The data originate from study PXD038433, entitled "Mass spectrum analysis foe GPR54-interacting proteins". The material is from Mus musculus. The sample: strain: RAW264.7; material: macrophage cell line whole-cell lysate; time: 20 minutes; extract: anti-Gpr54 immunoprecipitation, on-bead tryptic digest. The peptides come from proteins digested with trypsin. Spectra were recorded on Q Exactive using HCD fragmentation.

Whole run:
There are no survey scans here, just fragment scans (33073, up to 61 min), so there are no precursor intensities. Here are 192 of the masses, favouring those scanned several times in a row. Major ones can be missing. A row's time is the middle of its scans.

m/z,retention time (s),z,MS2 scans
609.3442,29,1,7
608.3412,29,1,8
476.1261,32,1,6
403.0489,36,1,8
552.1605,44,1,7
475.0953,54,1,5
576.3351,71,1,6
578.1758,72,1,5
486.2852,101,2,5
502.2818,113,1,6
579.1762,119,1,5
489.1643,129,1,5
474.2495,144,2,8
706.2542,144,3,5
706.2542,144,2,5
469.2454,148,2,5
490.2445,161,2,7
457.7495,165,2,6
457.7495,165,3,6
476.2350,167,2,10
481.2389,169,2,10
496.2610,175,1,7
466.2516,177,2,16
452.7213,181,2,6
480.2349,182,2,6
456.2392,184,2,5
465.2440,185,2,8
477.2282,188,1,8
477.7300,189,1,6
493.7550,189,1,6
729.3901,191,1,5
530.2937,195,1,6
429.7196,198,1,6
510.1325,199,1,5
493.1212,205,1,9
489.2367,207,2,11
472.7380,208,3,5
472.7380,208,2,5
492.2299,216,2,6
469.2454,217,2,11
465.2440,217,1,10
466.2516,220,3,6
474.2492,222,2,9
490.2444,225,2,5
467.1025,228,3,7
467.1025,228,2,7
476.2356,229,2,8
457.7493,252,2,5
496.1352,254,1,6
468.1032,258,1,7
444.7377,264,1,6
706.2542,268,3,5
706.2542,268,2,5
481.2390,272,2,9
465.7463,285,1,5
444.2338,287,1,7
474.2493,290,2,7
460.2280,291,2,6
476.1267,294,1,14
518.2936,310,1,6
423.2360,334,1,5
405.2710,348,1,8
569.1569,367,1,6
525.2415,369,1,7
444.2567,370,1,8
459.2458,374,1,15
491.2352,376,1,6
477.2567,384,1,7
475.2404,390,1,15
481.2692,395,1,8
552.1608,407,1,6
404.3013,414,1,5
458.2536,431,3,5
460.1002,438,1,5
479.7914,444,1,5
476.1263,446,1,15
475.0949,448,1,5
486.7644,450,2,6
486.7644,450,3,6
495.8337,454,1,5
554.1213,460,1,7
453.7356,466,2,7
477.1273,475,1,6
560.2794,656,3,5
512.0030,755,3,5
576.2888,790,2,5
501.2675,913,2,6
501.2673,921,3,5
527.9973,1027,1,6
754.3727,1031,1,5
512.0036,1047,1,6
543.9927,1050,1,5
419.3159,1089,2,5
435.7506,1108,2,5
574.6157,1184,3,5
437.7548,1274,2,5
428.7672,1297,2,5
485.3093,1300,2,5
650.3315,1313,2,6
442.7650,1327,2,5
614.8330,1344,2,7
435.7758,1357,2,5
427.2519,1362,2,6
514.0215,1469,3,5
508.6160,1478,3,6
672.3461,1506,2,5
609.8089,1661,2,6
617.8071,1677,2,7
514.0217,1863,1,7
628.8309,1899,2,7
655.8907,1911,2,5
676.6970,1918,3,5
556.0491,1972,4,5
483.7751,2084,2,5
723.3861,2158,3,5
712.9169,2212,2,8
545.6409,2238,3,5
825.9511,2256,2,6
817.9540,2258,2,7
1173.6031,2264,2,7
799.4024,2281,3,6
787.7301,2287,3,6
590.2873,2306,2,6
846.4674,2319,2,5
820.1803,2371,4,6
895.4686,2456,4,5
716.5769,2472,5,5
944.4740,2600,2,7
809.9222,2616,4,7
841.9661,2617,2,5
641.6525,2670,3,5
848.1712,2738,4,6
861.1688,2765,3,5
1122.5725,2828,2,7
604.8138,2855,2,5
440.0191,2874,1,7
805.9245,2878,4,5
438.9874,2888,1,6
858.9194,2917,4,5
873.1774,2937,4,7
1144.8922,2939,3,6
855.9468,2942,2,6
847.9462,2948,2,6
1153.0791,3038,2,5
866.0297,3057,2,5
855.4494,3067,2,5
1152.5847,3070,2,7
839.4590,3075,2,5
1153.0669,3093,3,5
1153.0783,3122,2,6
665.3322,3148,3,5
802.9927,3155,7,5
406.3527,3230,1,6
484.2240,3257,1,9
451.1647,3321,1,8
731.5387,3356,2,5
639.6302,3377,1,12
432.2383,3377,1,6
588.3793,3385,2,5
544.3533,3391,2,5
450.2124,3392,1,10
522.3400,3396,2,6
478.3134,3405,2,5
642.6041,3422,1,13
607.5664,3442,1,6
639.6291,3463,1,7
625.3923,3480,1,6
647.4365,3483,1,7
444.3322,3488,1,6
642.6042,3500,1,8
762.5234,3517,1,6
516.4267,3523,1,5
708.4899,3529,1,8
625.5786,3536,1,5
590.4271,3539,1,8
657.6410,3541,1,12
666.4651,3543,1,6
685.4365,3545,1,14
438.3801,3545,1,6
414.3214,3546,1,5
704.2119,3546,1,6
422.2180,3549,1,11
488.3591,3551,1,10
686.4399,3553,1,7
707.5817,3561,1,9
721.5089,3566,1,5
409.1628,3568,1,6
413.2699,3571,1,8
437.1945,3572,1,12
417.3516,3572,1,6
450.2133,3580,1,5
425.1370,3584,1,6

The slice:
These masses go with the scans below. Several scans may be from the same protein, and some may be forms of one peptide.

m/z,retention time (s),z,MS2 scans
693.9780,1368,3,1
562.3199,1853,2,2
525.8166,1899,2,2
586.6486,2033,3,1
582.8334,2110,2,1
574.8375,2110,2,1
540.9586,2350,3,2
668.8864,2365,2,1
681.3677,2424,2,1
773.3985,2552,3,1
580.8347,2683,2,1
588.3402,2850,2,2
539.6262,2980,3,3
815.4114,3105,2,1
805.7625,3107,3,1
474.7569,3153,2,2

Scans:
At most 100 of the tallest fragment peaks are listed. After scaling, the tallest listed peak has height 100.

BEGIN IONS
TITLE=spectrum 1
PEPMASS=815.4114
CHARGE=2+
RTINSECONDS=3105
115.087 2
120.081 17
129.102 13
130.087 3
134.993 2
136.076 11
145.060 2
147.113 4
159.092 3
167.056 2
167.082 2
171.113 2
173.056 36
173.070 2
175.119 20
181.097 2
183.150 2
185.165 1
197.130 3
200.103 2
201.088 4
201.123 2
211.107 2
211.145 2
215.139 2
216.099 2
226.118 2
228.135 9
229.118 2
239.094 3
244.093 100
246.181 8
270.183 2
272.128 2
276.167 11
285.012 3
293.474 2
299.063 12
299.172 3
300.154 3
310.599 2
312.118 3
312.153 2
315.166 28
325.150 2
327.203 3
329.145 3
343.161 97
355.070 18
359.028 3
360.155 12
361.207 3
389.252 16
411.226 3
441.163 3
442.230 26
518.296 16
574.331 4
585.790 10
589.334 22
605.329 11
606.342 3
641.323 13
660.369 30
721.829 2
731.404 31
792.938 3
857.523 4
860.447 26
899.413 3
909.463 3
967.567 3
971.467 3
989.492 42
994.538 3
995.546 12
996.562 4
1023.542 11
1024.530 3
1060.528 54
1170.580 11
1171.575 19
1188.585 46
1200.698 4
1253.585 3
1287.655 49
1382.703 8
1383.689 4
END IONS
Identified fragments: 145.060 (a1); 171.113 (int. AV); 173.056 (b1); 175.119 (y1); 197.130 (int. IT-H2O); 200.103 (int. QA); 201.088 (int. AE); 215.139 (int. IT); 216.099 (a2); 228.135 (int. VQ); 244.093 (b2); 270.183 (int. AVV); 276.167 (y2); 299.172 (int. VQA); 315.166 (a3); 325.150 (b3-H2O); 327.203 (int. VVQ); 329.145 (int. QAE); 343.161 (b3); 389.252 (y3); 442.230 (b4); 518.296 (y4); 585.790 (y11-H2O 2+); 589.334 (y5); 641.323 (b6); 660.369 (y6); 731.404 (y7); 860.447 (y8); 899.413 (b8); 989.492 (y9); 1060.528 (y10); 1170.580 (y11-H2O); 1188.585 (y11); 1287.655 (y12)
Peptide: [Carbamyl]-EAVVQAEEAAAEITR
Confidence: probable

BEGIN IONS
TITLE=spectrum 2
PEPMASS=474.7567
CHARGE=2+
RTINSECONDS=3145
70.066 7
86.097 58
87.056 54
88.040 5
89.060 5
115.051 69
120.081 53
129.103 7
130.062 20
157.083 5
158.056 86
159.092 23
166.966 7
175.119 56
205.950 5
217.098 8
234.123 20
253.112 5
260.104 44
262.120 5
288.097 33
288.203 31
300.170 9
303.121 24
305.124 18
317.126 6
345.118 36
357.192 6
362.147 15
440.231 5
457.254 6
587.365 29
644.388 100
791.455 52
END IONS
Identified fragments: 86.097 (Imm-L/I); 87.056 (Imm-N); 120.081 (Imm-F); 130.062 (a1); 158.056 (b1); 159.092 (Imm-W); 175.119 (y1); 288.097 (b2-NH3); 288.203 (y2); 300.170 (int. IW); 305.124 (b2); 345.118 (b3-NH3); 357.192 (int. GIW); 362.147 (b3); 457.254 (y3-NH3); 587.365 (y4); 644.388 (y5); 791.455 (y6)
Peptide: [Carbamyl]-NFGIWLR
Confidence: probable

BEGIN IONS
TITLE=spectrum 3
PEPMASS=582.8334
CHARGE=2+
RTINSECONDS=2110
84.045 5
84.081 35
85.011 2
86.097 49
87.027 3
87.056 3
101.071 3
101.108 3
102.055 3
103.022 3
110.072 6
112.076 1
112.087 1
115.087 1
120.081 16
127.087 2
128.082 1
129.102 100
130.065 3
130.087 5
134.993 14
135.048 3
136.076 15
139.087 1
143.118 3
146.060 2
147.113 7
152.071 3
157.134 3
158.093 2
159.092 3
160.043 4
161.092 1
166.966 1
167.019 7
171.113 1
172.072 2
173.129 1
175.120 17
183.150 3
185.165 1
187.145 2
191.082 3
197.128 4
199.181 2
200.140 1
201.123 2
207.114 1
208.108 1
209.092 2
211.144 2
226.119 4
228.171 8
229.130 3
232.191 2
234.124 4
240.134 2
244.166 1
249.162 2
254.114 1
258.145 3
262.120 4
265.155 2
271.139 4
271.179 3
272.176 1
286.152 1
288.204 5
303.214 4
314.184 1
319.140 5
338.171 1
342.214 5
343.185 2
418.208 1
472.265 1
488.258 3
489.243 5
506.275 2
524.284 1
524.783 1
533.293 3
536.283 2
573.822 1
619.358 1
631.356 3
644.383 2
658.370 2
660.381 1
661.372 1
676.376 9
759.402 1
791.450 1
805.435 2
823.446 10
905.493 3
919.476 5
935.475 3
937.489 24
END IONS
Identified fragments: 84.081 (Imm-K-NH3); 86.097 (Imm-L/I); 87.056 (Imm-N); 101.108 (Imm-K); 112.087 (Imm-R-NH3); 120.081 (Imm-F); 158.093 (y1-NH3); 159.092 (Imm-W); 175.120 (y1); 211.144 (b2-NH3); 228.171 (b2); 271.179 (y2-NH3); 288.204 (y2); 319.140 (int. NFG); 342.214 (b3); 489.243 (y3-NH3); 506.275 (y3); 524.783 (y8-NH3 2+); 533.293 (y8 2+); 573.822 (p-H2O 2+); 619.358 (y4); 676.376 (y5); 823.446 (y6); 937.489 (y7)
Peptide: VKNFGIW[Dioxidation]LR
Confidence: probable

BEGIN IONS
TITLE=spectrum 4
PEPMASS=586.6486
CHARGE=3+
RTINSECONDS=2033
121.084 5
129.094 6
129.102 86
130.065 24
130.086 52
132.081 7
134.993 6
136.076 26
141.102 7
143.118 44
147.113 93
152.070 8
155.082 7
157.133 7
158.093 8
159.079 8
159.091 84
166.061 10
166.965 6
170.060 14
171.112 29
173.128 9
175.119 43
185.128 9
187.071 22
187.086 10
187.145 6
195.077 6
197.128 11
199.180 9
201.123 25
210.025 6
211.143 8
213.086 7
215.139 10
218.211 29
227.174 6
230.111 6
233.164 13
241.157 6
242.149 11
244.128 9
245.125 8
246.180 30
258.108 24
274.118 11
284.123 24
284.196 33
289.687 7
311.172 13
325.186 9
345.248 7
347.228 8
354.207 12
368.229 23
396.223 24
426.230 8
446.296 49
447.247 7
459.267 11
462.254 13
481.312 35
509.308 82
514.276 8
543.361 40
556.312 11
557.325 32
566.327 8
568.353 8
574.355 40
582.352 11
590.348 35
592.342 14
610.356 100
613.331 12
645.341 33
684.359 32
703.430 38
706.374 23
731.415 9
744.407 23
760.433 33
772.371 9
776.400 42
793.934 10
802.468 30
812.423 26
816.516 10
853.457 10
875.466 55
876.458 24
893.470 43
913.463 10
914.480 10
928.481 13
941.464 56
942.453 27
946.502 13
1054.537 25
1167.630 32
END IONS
Identified fragments: 129.102 (y1-H2O); 130.086 (y1-NH3); 143.118 (a1); 147.113 (y1); 159.091 (Imm-W); 171.112 (b1); 173.128 (y3 2+); 215.139 (y4-NH3 2+); 242.149 (b2); 246.180 (y2); 284.123 (int. PAD); 345.248 (y3); 446.296 (y4); 557.325 (y5-NH3); 574.355 (y5); 760.433 (y6); 812.423 (b8); 875.466 (y7); 928.481 (y8-H2O); 946.502 (y8)
Peptide: [Carbamidomethyl]-LAGMALTPADWQTVVK
Confidence: uncertain
Runners-up: LAGM[Carbamidomethyl]ALTPADWQTVVK - outside chance

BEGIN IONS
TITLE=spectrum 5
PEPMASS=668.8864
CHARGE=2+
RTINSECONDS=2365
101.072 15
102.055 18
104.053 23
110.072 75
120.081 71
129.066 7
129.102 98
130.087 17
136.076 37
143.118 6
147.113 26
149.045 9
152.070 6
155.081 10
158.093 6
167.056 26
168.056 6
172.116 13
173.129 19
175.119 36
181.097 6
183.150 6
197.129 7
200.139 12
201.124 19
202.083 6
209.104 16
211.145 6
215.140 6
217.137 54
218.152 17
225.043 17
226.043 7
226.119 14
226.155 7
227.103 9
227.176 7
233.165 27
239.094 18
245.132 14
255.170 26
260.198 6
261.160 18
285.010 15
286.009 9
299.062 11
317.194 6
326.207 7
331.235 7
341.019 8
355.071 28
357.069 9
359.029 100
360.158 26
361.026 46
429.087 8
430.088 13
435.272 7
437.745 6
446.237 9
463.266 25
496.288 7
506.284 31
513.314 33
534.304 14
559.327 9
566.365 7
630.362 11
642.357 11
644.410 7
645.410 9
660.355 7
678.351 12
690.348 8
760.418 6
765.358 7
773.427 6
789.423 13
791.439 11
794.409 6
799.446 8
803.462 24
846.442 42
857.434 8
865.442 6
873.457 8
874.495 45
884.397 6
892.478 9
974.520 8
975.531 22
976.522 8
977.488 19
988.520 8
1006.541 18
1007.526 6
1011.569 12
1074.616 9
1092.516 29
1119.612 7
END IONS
Identified fragments: 110.072 (Imm-H); 129.102 (y1-H2O); 130.087 (y1-NH3); 147.113 (y1); 200.139 (y2-H2O); 201.124 (y2-NH3); 218.152 (y2); 227.176 (a2); 255.170 (b2); 326.207 (b3); 331.235 (y3); 435.272 (a4); 437.745 (y9 2+); 463.266 (b4); 506.284 (y10 2+); 534.304 (b5); 660.355 (b7-H2O); 678.351 (b7); 773.427 (b8-H2O); 791.439 (b8); 803.462 (y8); 874.495 (y9); 892.478 (b9); 988.520 (b10-H2O); 1006.541 (b10); 1011.569 (y10); 1119.612 (b11)
Peptide: [Formyl]-LIAHAGSLTNLAK
Confidence: favoured

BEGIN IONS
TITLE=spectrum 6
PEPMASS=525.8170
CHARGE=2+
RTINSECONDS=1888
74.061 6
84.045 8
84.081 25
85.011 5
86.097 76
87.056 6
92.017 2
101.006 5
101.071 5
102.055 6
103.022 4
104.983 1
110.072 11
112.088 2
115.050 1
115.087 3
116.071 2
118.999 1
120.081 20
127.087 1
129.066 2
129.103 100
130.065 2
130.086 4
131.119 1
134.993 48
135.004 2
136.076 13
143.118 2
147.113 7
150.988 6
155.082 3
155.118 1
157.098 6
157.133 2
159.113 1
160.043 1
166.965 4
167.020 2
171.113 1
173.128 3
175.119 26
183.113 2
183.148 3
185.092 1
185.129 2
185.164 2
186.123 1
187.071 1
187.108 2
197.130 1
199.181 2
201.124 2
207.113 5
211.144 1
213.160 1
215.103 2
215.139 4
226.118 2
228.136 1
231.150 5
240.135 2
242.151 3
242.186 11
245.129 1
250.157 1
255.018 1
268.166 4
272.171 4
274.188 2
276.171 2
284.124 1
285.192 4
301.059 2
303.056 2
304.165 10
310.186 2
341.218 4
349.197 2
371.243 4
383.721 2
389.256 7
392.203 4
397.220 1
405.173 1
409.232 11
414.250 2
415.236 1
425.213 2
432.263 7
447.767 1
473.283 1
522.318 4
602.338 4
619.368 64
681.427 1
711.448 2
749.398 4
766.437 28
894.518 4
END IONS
Identified fragments: 84.081 (Imm-K-NH3); 86.097 (Imm-L/I); 110.072 (Imm-H); 112.088 (Imm-R-NH3); 120.081 (Imm-F); 129.103 (a1); 157.098 (b1); 175.119 (y1); 183.148 (int. PL-CO); 211.144 (int. PL); 245.129 (int. FP); 268.166 (b2-NH3); 276.171 (int. KF); 285.192 (b2); 310.186 (y5 2+); 383.721 (y6 2+); 392.203 (y3-NH3); 409.232 (y3); 414.250 (b3-H2O); 415.236 (b3-NH3); 432.263 (b3); 447.767 (y7 2+); 522.318 (y4); 602.338 (y5-NH3); 619.368 (y5); 749.398 (y6-NH3); 766.437 (y6); 894.518 (y7)
Peptide: [Carbamyl]-IKFPLPHR
Confidence: probable

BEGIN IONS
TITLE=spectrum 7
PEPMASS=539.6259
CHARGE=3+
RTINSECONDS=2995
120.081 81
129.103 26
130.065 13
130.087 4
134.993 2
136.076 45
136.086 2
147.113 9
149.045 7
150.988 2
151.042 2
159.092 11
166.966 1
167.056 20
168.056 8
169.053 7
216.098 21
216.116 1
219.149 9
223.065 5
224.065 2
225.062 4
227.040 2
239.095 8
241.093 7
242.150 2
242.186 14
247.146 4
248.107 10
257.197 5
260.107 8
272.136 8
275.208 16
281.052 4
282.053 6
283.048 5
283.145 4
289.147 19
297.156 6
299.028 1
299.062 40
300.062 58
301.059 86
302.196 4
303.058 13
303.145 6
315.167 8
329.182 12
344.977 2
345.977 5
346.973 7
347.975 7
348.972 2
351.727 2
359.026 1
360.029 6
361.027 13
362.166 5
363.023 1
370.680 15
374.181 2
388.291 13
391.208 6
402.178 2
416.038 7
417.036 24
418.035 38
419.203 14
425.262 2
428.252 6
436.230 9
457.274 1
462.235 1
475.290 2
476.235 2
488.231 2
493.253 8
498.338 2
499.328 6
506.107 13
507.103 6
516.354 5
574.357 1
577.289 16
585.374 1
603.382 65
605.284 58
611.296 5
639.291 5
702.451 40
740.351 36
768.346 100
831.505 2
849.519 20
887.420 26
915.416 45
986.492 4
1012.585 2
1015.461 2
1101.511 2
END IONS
Identified fragments: 120.081 (Imm-F); 129.103 (y1-H2O); 130.087 (y1-NH3); 136.076 (Imm-Y); 147.113 (y1); 159.092 (Imm-W); 216.098 (int. SQ); 219.149 (int. FV-CO); 242.150 (int. QL); 242.186 (int. LK); 247.146 (int. FV); 257.197 (y2-H2O); 272.136 (b2); 275.208 (y2); 297.156 (int. VSQ-H2O); 302.196 (y5 2+); 303.145 (b4 2+); 315.167 (int. VSQ); 329.182 (int. SQL); 351.727 (y6 2+); 388.291 (y3); 391.208 (a3); 402.178 (b3-NH3); 419.203 (b3); 425.262 (y7 2+); 428.252 (int. VSQL); 457.274 (int. SQLK); 462.235 (int. FVSQ); 498.338 (y4-H2O); 499.328 (y4-NH3); 516.354 (y4); 577.289 (a4); 585.374 (y5-H2O); 603.382 (y5); 605.284 (b4); 702.451 (y6); 740.351 (a5); 768.346 (b5); 831.505 (y7-H2O); 849.519 (y7); 887.420 (a6); 915.416 (b6); 1012.585 (y8); 1101.511 (b8)
Peptide: [Formyl]-SRFWYFVSQLKK
Confidence: favoured
Runners-up: S[Formyl]RFWYFVSQLKK - outside chance

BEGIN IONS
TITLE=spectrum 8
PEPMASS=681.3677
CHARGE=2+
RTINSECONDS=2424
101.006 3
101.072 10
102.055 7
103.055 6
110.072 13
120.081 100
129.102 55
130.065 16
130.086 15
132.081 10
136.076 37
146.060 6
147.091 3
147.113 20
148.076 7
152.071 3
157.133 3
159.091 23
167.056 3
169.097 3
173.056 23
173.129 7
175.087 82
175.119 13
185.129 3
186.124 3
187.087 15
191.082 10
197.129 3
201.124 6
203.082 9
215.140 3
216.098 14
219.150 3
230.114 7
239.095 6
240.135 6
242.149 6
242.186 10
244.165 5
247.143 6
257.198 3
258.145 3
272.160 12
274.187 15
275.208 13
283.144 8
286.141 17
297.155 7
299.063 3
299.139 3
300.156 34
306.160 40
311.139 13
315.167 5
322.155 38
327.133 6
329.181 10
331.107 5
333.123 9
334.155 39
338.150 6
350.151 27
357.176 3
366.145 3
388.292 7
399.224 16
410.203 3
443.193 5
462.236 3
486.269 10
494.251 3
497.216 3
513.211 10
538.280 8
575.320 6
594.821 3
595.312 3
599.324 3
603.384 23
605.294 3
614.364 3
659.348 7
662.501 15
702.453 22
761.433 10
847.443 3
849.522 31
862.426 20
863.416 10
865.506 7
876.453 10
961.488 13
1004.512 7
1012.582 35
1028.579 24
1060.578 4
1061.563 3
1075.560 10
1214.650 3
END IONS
Identified fragments: 101.072 (Imm-Q); 120.081 (Imm-F); 129.102 (y1-H2O); 130.086 (y1-NH3); 136.076 (Imm-Y); 147.113 (y1); 159.091 (Imm-W); 257.198 (y2-H2O); 275.208 (y2); 297.155 (int. VSQ-H2O); 315.167 (int. VSQ); 322.155 (a2); 329.181 (int. SQL); 350.151 (b2); 388.292 (y3); 462.236 (int. FVSQ); 513.211 (b3); 599.324 (y9-NH3 2+); 603.384 (y5); 702.453 (y6); 849.522 (y7); 1012.582 (y8); 1214.650 (y9)
Peptide: FW[Oxidation]YFVSQLKK
Confidence: favoured

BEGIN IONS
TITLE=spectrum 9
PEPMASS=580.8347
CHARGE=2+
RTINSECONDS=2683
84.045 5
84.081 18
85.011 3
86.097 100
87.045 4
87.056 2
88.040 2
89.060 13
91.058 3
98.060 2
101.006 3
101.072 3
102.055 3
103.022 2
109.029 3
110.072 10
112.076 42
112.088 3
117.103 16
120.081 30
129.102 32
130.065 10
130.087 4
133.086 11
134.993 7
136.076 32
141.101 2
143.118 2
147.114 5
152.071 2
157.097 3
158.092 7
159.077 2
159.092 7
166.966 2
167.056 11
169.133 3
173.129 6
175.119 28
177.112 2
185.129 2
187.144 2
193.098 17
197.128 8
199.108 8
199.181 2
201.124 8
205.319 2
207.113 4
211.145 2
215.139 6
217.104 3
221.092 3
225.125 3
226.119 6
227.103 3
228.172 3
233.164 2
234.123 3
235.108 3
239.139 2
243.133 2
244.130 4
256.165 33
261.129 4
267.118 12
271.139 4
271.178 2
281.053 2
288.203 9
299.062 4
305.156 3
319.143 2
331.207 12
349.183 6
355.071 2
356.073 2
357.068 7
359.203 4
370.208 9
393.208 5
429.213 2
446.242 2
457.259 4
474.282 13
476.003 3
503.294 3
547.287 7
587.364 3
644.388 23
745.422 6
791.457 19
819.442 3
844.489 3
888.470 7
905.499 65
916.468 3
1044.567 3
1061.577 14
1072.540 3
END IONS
Relative to scan 2, this peptide measures about 212.16 Da heavier. The peaks in common include that scan's y1, y2, y4, y5 and y6. Shifted by that mass: that scan's b1 to 370.208 (b3 here).
Identified fragments: 86.097 (Imm-L/I); 87.056 (Imm-N); 112.088 (Imm-R-NH3); 120.081 (Imm-F); 158.092 (y1-NH3); 159.092 (Imm-W); 175.119 (y1); 228.172 (a2); 239.139 (b2-NH3); 256.165 (b2); 271.139 (int. K[Formyl]N); 271.178 (y2-NH3); 288.203 (y2); 370.208 (b3); 457.259 (y3-NH3); 474.282 (y3); 587.364 (y4); 644.388 (y5); 791.457 (y6); 888.470 (y7-NH3); 905.499 (y7); 1044.567 (y8-NH3)
Peptide: VK[Formyl]NFGIWLR
Confidence: probable
Runners-up: [Formyl]-VKNFGIWLR - outside chance

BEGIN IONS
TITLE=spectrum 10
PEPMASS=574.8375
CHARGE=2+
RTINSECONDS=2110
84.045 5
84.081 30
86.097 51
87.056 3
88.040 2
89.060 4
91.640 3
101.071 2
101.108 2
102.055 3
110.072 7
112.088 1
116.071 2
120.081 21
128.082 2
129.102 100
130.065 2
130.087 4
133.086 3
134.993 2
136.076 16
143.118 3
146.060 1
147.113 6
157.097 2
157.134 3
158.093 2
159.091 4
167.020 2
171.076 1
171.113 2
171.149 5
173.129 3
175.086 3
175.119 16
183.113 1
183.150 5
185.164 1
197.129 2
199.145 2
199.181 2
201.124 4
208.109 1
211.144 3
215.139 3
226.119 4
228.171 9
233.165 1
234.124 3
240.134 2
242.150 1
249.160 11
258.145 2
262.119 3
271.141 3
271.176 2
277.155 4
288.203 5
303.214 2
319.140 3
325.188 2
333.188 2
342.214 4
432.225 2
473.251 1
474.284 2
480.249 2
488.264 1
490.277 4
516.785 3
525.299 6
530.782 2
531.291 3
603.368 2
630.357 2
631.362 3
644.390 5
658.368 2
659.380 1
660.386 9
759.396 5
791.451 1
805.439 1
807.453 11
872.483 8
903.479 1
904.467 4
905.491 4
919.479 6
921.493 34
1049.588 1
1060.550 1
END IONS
Compared with scan 3, this peptide measures about 15.99 Da lighter. Recurring here: scan 3's b2, b3, y1 and y2. Shifted by that mass, divided by the ion's charge: that scan's y3 to 490.277, y5 to 660.386, y6 to 807.453, y7 to 921.493, y8 2+ to 525.299.
Identified fragments: 84.081 (Imm-K-NH3); 86.097 (Imm-L/I); 87.056 (Imm-N); 101.108 (Imm-K); 112.088 (Imm-R-NH3); 120.081 (Imm-F); 158.093 (y1-NH3); 159.091 (Imm-W); 175.119 (y1); 211.144 (b2-NH3); 228.171 (b2); 271.176 (y2-NH3); 288.203 (y2); 319.140 (int. NFG); 325.188 (b3-NH3); 342.214 (b3); 432.225 (int. NFGI); 473.251 (y3-NH3); 490.277 (y3); 516.785 (y8-NH3 2+); 525.299 (y8 2+); 660.386 (y5); 807.453 (y6); 904.467 (y7-NH3); 921.493 (y7); 1049.588 (y8)
Peptide: VKNFGIW[Oxidation]LR
Confidence: favoured

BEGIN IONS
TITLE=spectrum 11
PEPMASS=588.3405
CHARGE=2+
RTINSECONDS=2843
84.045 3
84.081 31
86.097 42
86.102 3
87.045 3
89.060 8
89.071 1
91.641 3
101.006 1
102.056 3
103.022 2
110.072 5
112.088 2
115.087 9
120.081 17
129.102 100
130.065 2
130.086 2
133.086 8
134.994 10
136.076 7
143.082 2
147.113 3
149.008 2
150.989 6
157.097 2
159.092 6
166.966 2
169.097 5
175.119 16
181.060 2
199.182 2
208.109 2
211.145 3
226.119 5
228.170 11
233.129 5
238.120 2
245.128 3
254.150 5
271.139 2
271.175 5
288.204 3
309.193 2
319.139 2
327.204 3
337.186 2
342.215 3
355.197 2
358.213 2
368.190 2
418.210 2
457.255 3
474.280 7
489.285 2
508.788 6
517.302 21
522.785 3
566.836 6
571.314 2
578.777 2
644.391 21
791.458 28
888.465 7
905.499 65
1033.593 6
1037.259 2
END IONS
Against scan 2, the neutral mass is about 227.17 Da heavier. Shared peaks include that scan's y1, y2, y5 and y6.
Identified fragments: 84.081 (Imm-K-NH3); 86.097 (Imm-L/I); 112.088 (Imm-R-NH3); 115.087 (a1); 120.081 (Imm-F); 143.082 (b1); 159.092 (Imm-W); 175.119 (y1); 254.150 (b2-NH3); 271.175 (b2); 288.204 (y2); 319.139 (int. NFG); 368.190 (b3-NH3); 457.255 (y3-NH3); 474.280 (y3); 508.788 (y8-NH3 2+); 517.302 (y8 2+); 644.391 (y5); 791.458 (y6); 888.465 (b7); 905.499 (y7); 1033.593 (y8)
Peptide: [Carbamyl]-VKNFGIWLR
Confidence: favoured

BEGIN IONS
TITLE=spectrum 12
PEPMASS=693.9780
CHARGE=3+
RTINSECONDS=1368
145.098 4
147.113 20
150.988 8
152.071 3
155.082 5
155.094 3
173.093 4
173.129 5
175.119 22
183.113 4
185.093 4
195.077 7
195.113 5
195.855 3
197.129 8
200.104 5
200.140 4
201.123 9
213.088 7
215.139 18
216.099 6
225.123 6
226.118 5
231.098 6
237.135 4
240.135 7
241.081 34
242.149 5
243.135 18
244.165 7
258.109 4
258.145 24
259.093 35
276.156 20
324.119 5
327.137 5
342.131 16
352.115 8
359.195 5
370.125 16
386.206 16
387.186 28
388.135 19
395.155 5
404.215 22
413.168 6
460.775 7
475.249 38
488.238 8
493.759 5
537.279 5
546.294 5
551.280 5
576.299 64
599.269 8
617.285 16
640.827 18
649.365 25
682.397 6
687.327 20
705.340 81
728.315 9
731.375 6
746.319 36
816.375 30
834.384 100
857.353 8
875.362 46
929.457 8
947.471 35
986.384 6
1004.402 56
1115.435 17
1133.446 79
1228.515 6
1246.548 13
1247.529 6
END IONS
Identified fragments: 145.098 (int. TA-CO); 147.113 (y1); 155.082 (int. TA-H2O); 173.093 (int. TA); 200.104 (int. AQ); 213.088 (int. TE-H2O); 215.139 (int. EL-CO); 225.123 (int. EL-H2O); 231.098 (int. TE); 241.081 (int. EE-H2O); 243.135 (int. EL); 258.109 (int. QE); 258.145 (y2-H2O); 259.093 (int. EE); 276.156 (y2); 359.195 (b3); 370.125 (int. EEE-H2O); 386.206 (y3-H2O); 387.186 (y3-NH3); 388.135 (int. EEE); 404.215 (y3); 475.249 (y4); 488.238 (b4); 576.299 (y5); 599.269 (b5-H2O); 617.285 (b5); 687.327 (y6-H2O); 705.340 (y6); 728.315 (b6-H2O); 746.319 (b6); 816.375 (y7-H2O); 834.384 (y7); 857.353 (b7-H2O); 875.362 (b7); 929.457 (y8-H2O); 947.471 (y8); 986.384 (b8-H2O); 1004.402 (b8); 1115.435 (b9-H2O); 1133.446 (b9); 1228.515 (b10-H2O); 1246.548 (b10)
Peptide: KTEEEEEEELEETAQEK
Confidence: secure

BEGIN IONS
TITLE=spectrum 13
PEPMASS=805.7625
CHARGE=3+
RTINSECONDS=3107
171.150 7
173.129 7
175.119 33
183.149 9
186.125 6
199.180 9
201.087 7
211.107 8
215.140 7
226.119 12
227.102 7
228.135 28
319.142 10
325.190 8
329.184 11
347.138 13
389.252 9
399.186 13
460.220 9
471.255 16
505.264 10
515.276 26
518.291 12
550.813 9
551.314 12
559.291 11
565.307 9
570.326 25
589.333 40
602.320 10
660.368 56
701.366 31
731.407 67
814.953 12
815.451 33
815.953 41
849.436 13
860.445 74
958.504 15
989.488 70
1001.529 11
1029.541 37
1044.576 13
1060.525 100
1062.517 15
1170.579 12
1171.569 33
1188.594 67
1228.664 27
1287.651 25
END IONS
Compared with scan 1, the neutral mass is about 785.46 Da heavier. Recurring here: scan 1's y5, y6, y7, y8, y9, y10, y11 and y12. Shifted by that mass: that scan's b1 to 958.504 (b8 here), b2 to 1029.541 (b9 here).
Identified fragments: 175.119 (y1); 186.125 (y3-H2O 2+); 201.087 (int. EA); 215.140 (int. IT); 226.119 (b2-NH3); 228.135 (int. NL); 329.184 (int. KEA); 389.252 (y3); 460.220 (int. MKEA); 471.255 (b4); 515.276 (b9 2+); 518.291 (y4); 570.326 (b5); 589.333 (y5); 660.368 (y6); 701.366 (b6); 731.407 (y7); 849.436 (y16-NH3 2+); 860.445 (y8); 958.504 (b8); 989.488 (y9); 1029.541 (b9); 1060.525 (y10); 1170.579 (y11-H2O); 1171.569 (y11-NH3); 1188.594 (y11); 1287.651 (y12)
Peptide: KNLDVMKEAVVQAEEAAAEITR
Confidence: secure

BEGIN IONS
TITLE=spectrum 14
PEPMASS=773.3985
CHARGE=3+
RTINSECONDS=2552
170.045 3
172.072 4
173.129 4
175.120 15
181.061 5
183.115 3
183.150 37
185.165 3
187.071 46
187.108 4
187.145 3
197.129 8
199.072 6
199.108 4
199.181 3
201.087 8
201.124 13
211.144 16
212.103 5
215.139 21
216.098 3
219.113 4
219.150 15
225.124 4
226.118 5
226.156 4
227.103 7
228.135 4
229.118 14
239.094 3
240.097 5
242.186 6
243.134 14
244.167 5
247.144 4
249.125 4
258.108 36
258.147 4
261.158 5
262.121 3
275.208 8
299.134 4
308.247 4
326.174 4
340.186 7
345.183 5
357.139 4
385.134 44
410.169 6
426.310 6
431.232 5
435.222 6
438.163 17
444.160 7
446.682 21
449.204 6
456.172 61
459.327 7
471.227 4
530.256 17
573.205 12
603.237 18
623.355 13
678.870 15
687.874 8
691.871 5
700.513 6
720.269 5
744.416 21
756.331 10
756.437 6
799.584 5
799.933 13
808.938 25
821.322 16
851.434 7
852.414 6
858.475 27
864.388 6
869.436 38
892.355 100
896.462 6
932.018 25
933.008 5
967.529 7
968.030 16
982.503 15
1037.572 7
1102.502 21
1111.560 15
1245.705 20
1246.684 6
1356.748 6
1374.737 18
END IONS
Identified fragments: 181.061 (b2-H2O); 199.072 (b2); 240.097 (int. GEA-H2O); 258.108 (int. GEA); 275.208 (y2); 357.139 (a4); 385.134 (b4); 426.310 (int. KLAL); 438.163 (b5-H2O); 456.172 (b5); 459.327 (y4); 603.237 (b6); 623.355 (y11 2+); 678.870 (y12-H2O 2+); 687.874 (y12 2+); 700.513 (y6); 744.416 (y13 2+); 799.584 (y7); 799.933 (y14-H2O 2+); 808.938 (y14 2+); 858.475 (y15 2+); 932.018 (y16 2+); 967.529 (y17 2+); 968.030 (y17 2+ isotope); 1245.705 (y11); 1356.748 (y12-H2O); 1374.737 (y12)
Peptide: [Gln->pyro-Glu]-QSGEAFVELESEDDVKLALKK
Confidence: secure

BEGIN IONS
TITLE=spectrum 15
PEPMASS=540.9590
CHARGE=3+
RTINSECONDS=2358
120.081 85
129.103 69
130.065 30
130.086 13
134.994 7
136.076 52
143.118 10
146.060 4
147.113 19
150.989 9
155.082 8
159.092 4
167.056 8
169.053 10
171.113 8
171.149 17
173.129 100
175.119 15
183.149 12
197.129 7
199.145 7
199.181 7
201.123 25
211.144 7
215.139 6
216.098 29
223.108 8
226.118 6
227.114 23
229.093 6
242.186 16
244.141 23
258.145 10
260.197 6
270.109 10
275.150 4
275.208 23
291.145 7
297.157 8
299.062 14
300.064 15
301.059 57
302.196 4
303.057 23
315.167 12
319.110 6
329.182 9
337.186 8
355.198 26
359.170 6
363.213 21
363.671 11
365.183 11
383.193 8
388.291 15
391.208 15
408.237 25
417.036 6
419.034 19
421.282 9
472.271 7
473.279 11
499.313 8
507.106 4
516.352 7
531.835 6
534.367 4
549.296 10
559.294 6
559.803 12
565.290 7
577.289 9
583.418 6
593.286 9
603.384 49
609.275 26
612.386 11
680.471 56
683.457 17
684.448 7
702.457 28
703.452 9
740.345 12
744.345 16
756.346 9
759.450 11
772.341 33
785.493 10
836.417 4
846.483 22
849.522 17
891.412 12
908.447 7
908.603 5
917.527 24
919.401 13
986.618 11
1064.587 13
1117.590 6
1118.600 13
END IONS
Identified fragments: 120.081 (Imm-F); 129.103 (y1-H2O); 130.086 (y1-NH3); 136.076 (Imm-Y); 147.113 (y1); 159.092 (Imm-W); 227.114 (b2-NH3); 244.141 (b2); 275.208 (y2); 297.157 (int. VSQ-H2O); 302.196 (y5 2+); 315.167 (int. VSQ); 329.182 (int. SQL); 363.213 (a3); 388.291 (y3); 391.208 (b3); 516.352 (y4); 603.384 (y5); 609.275 (b4); 684.448 (y6-H2O); 702.457 (y6); 744.345 (a5); 772.341 (b5); 849.522 (y7); 891.412 (a6); 919.401 (b6)
Peptide: SRFW[Dioxidation]YFVSQLKK
Confidence: probable

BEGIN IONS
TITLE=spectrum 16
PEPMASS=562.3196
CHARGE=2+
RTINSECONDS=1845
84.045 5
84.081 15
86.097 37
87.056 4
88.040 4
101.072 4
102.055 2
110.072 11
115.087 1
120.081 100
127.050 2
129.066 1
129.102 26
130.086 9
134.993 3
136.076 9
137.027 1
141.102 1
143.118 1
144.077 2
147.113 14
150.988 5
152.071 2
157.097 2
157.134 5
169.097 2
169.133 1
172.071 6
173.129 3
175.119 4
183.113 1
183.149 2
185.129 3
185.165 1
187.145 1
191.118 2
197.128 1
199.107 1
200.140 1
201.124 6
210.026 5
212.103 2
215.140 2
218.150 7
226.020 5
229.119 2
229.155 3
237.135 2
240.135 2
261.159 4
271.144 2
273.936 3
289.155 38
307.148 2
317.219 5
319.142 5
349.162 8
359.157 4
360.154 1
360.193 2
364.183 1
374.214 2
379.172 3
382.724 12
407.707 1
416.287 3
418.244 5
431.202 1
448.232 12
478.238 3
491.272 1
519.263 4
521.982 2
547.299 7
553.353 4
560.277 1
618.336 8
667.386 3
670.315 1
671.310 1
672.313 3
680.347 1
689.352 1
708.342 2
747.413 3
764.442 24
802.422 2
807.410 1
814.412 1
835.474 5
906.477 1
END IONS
Identified fragments: 84.081 (Imm-K-NH3); 86.097 (Imm-L/I); 87.056 (Imm-N); 110.072 (Imm-H); 120.081 (Imm-F); 129.102 (y1-H2O); 130.086 (y1-NH3); 141.102 (int. AP-CO); 147.113 (y1); 169.097 (int. AP); 200.140 (y2-H2O); 201.124 (y2-NH3); 212.103 (int. PN); 218.150 (y2); 237.135 (int. HV); 261.159 (a2); 271.144 (b2-H2O); 289.155 (b2); 317.219 (y3); 349.162 (int. PNH); 360.193 (b3); 374.214 (y7-NH3 2+); 382.724 (y7 2+); 416.287 (y4); 418.244 (y8 2+); 448.232 (int. PNHV); 547.299 (int. PNHVV); 553.353 (y5); 618.336 (int. PNHVVA); 667.386 (y6); 680.347 (a6); 708.342 (b6); 747.413 (y7-NH3); 764.442 (y7); 807.410 (b7); 835.474 (y8); 906.477 (b8)
Peptide: [Formyl]-IFAPNHVVAK
Confidence: favoured

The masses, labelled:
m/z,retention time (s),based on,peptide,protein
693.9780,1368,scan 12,KTEEEEEEELEETAQEK,Rrp9
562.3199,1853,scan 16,[Formyl]-IFAPNHVVAK (uncertain),"Rpl18a, if the peptide is right"
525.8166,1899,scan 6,[Carbamyl]-IKFPLPHR,Rpl18a
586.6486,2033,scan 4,[Carbamidomethyl]-LAGMALTPADWQTVVK (uncertain),"Iap, if the peptide is right"
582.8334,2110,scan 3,VKNFGIW[Dioxidation]LR,Rpl18a
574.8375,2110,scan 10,VKNFGIW[Oxidation]LR (uncertain),"Rpl18a, if the peptide is right"
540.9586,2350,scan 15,SRFW[Dioxidation]YFVSQLKK,Rpl18a
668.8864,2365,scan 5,[Formyl]-LIAHAGSLTNLAK (uncertain),"Nop56, if the peptide is right"
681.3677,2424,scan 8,FW[Oxidation]YFVSQLKK (uncertain),"Rpl18a, if the peptide is right"
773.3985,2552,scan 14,[Gln->pyro-Glu]-QSGEAFVELESEDDVKLALKK,Hnrnpf
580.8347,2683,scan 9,VK[Formyl]NFGIWLR (site uncertain),Rpl18a
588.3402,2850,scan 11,[Carbamyl]-VKNFGIWLR (uncertain),"Rpl18a, if the peptide is right"
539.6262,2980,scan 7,[Formyl]-SRFWYFVSQLKK (site uncertain),Rpl18a
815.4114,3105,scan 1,[Carbamyl]-EAVVQAEEAAAEITR,Nop56
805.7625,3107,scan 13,KNLDVMKEAVVQAEEAAAEITR,Nop56
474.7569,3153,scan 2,[Carbamyl]-NFGIWLR,Rpl18a

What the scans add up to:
- Scans 1 and 13: 2 peptides of Nucleolar protein 56 (Nop56, Q9D6Z1). These scans cover residues 416-437 of its 580 residues. Scan 5 may belong here too.
- Scans 2, 3, 6, 7, 9 and 15: 4 peptides of Large ribosomal subunit protein eL20 (Rpl18a, P62717). These scans cover residues 42-53, 75-83 and 150-157 of its 176 residues. Scans 8, 10, 11 and 16 may belong here too.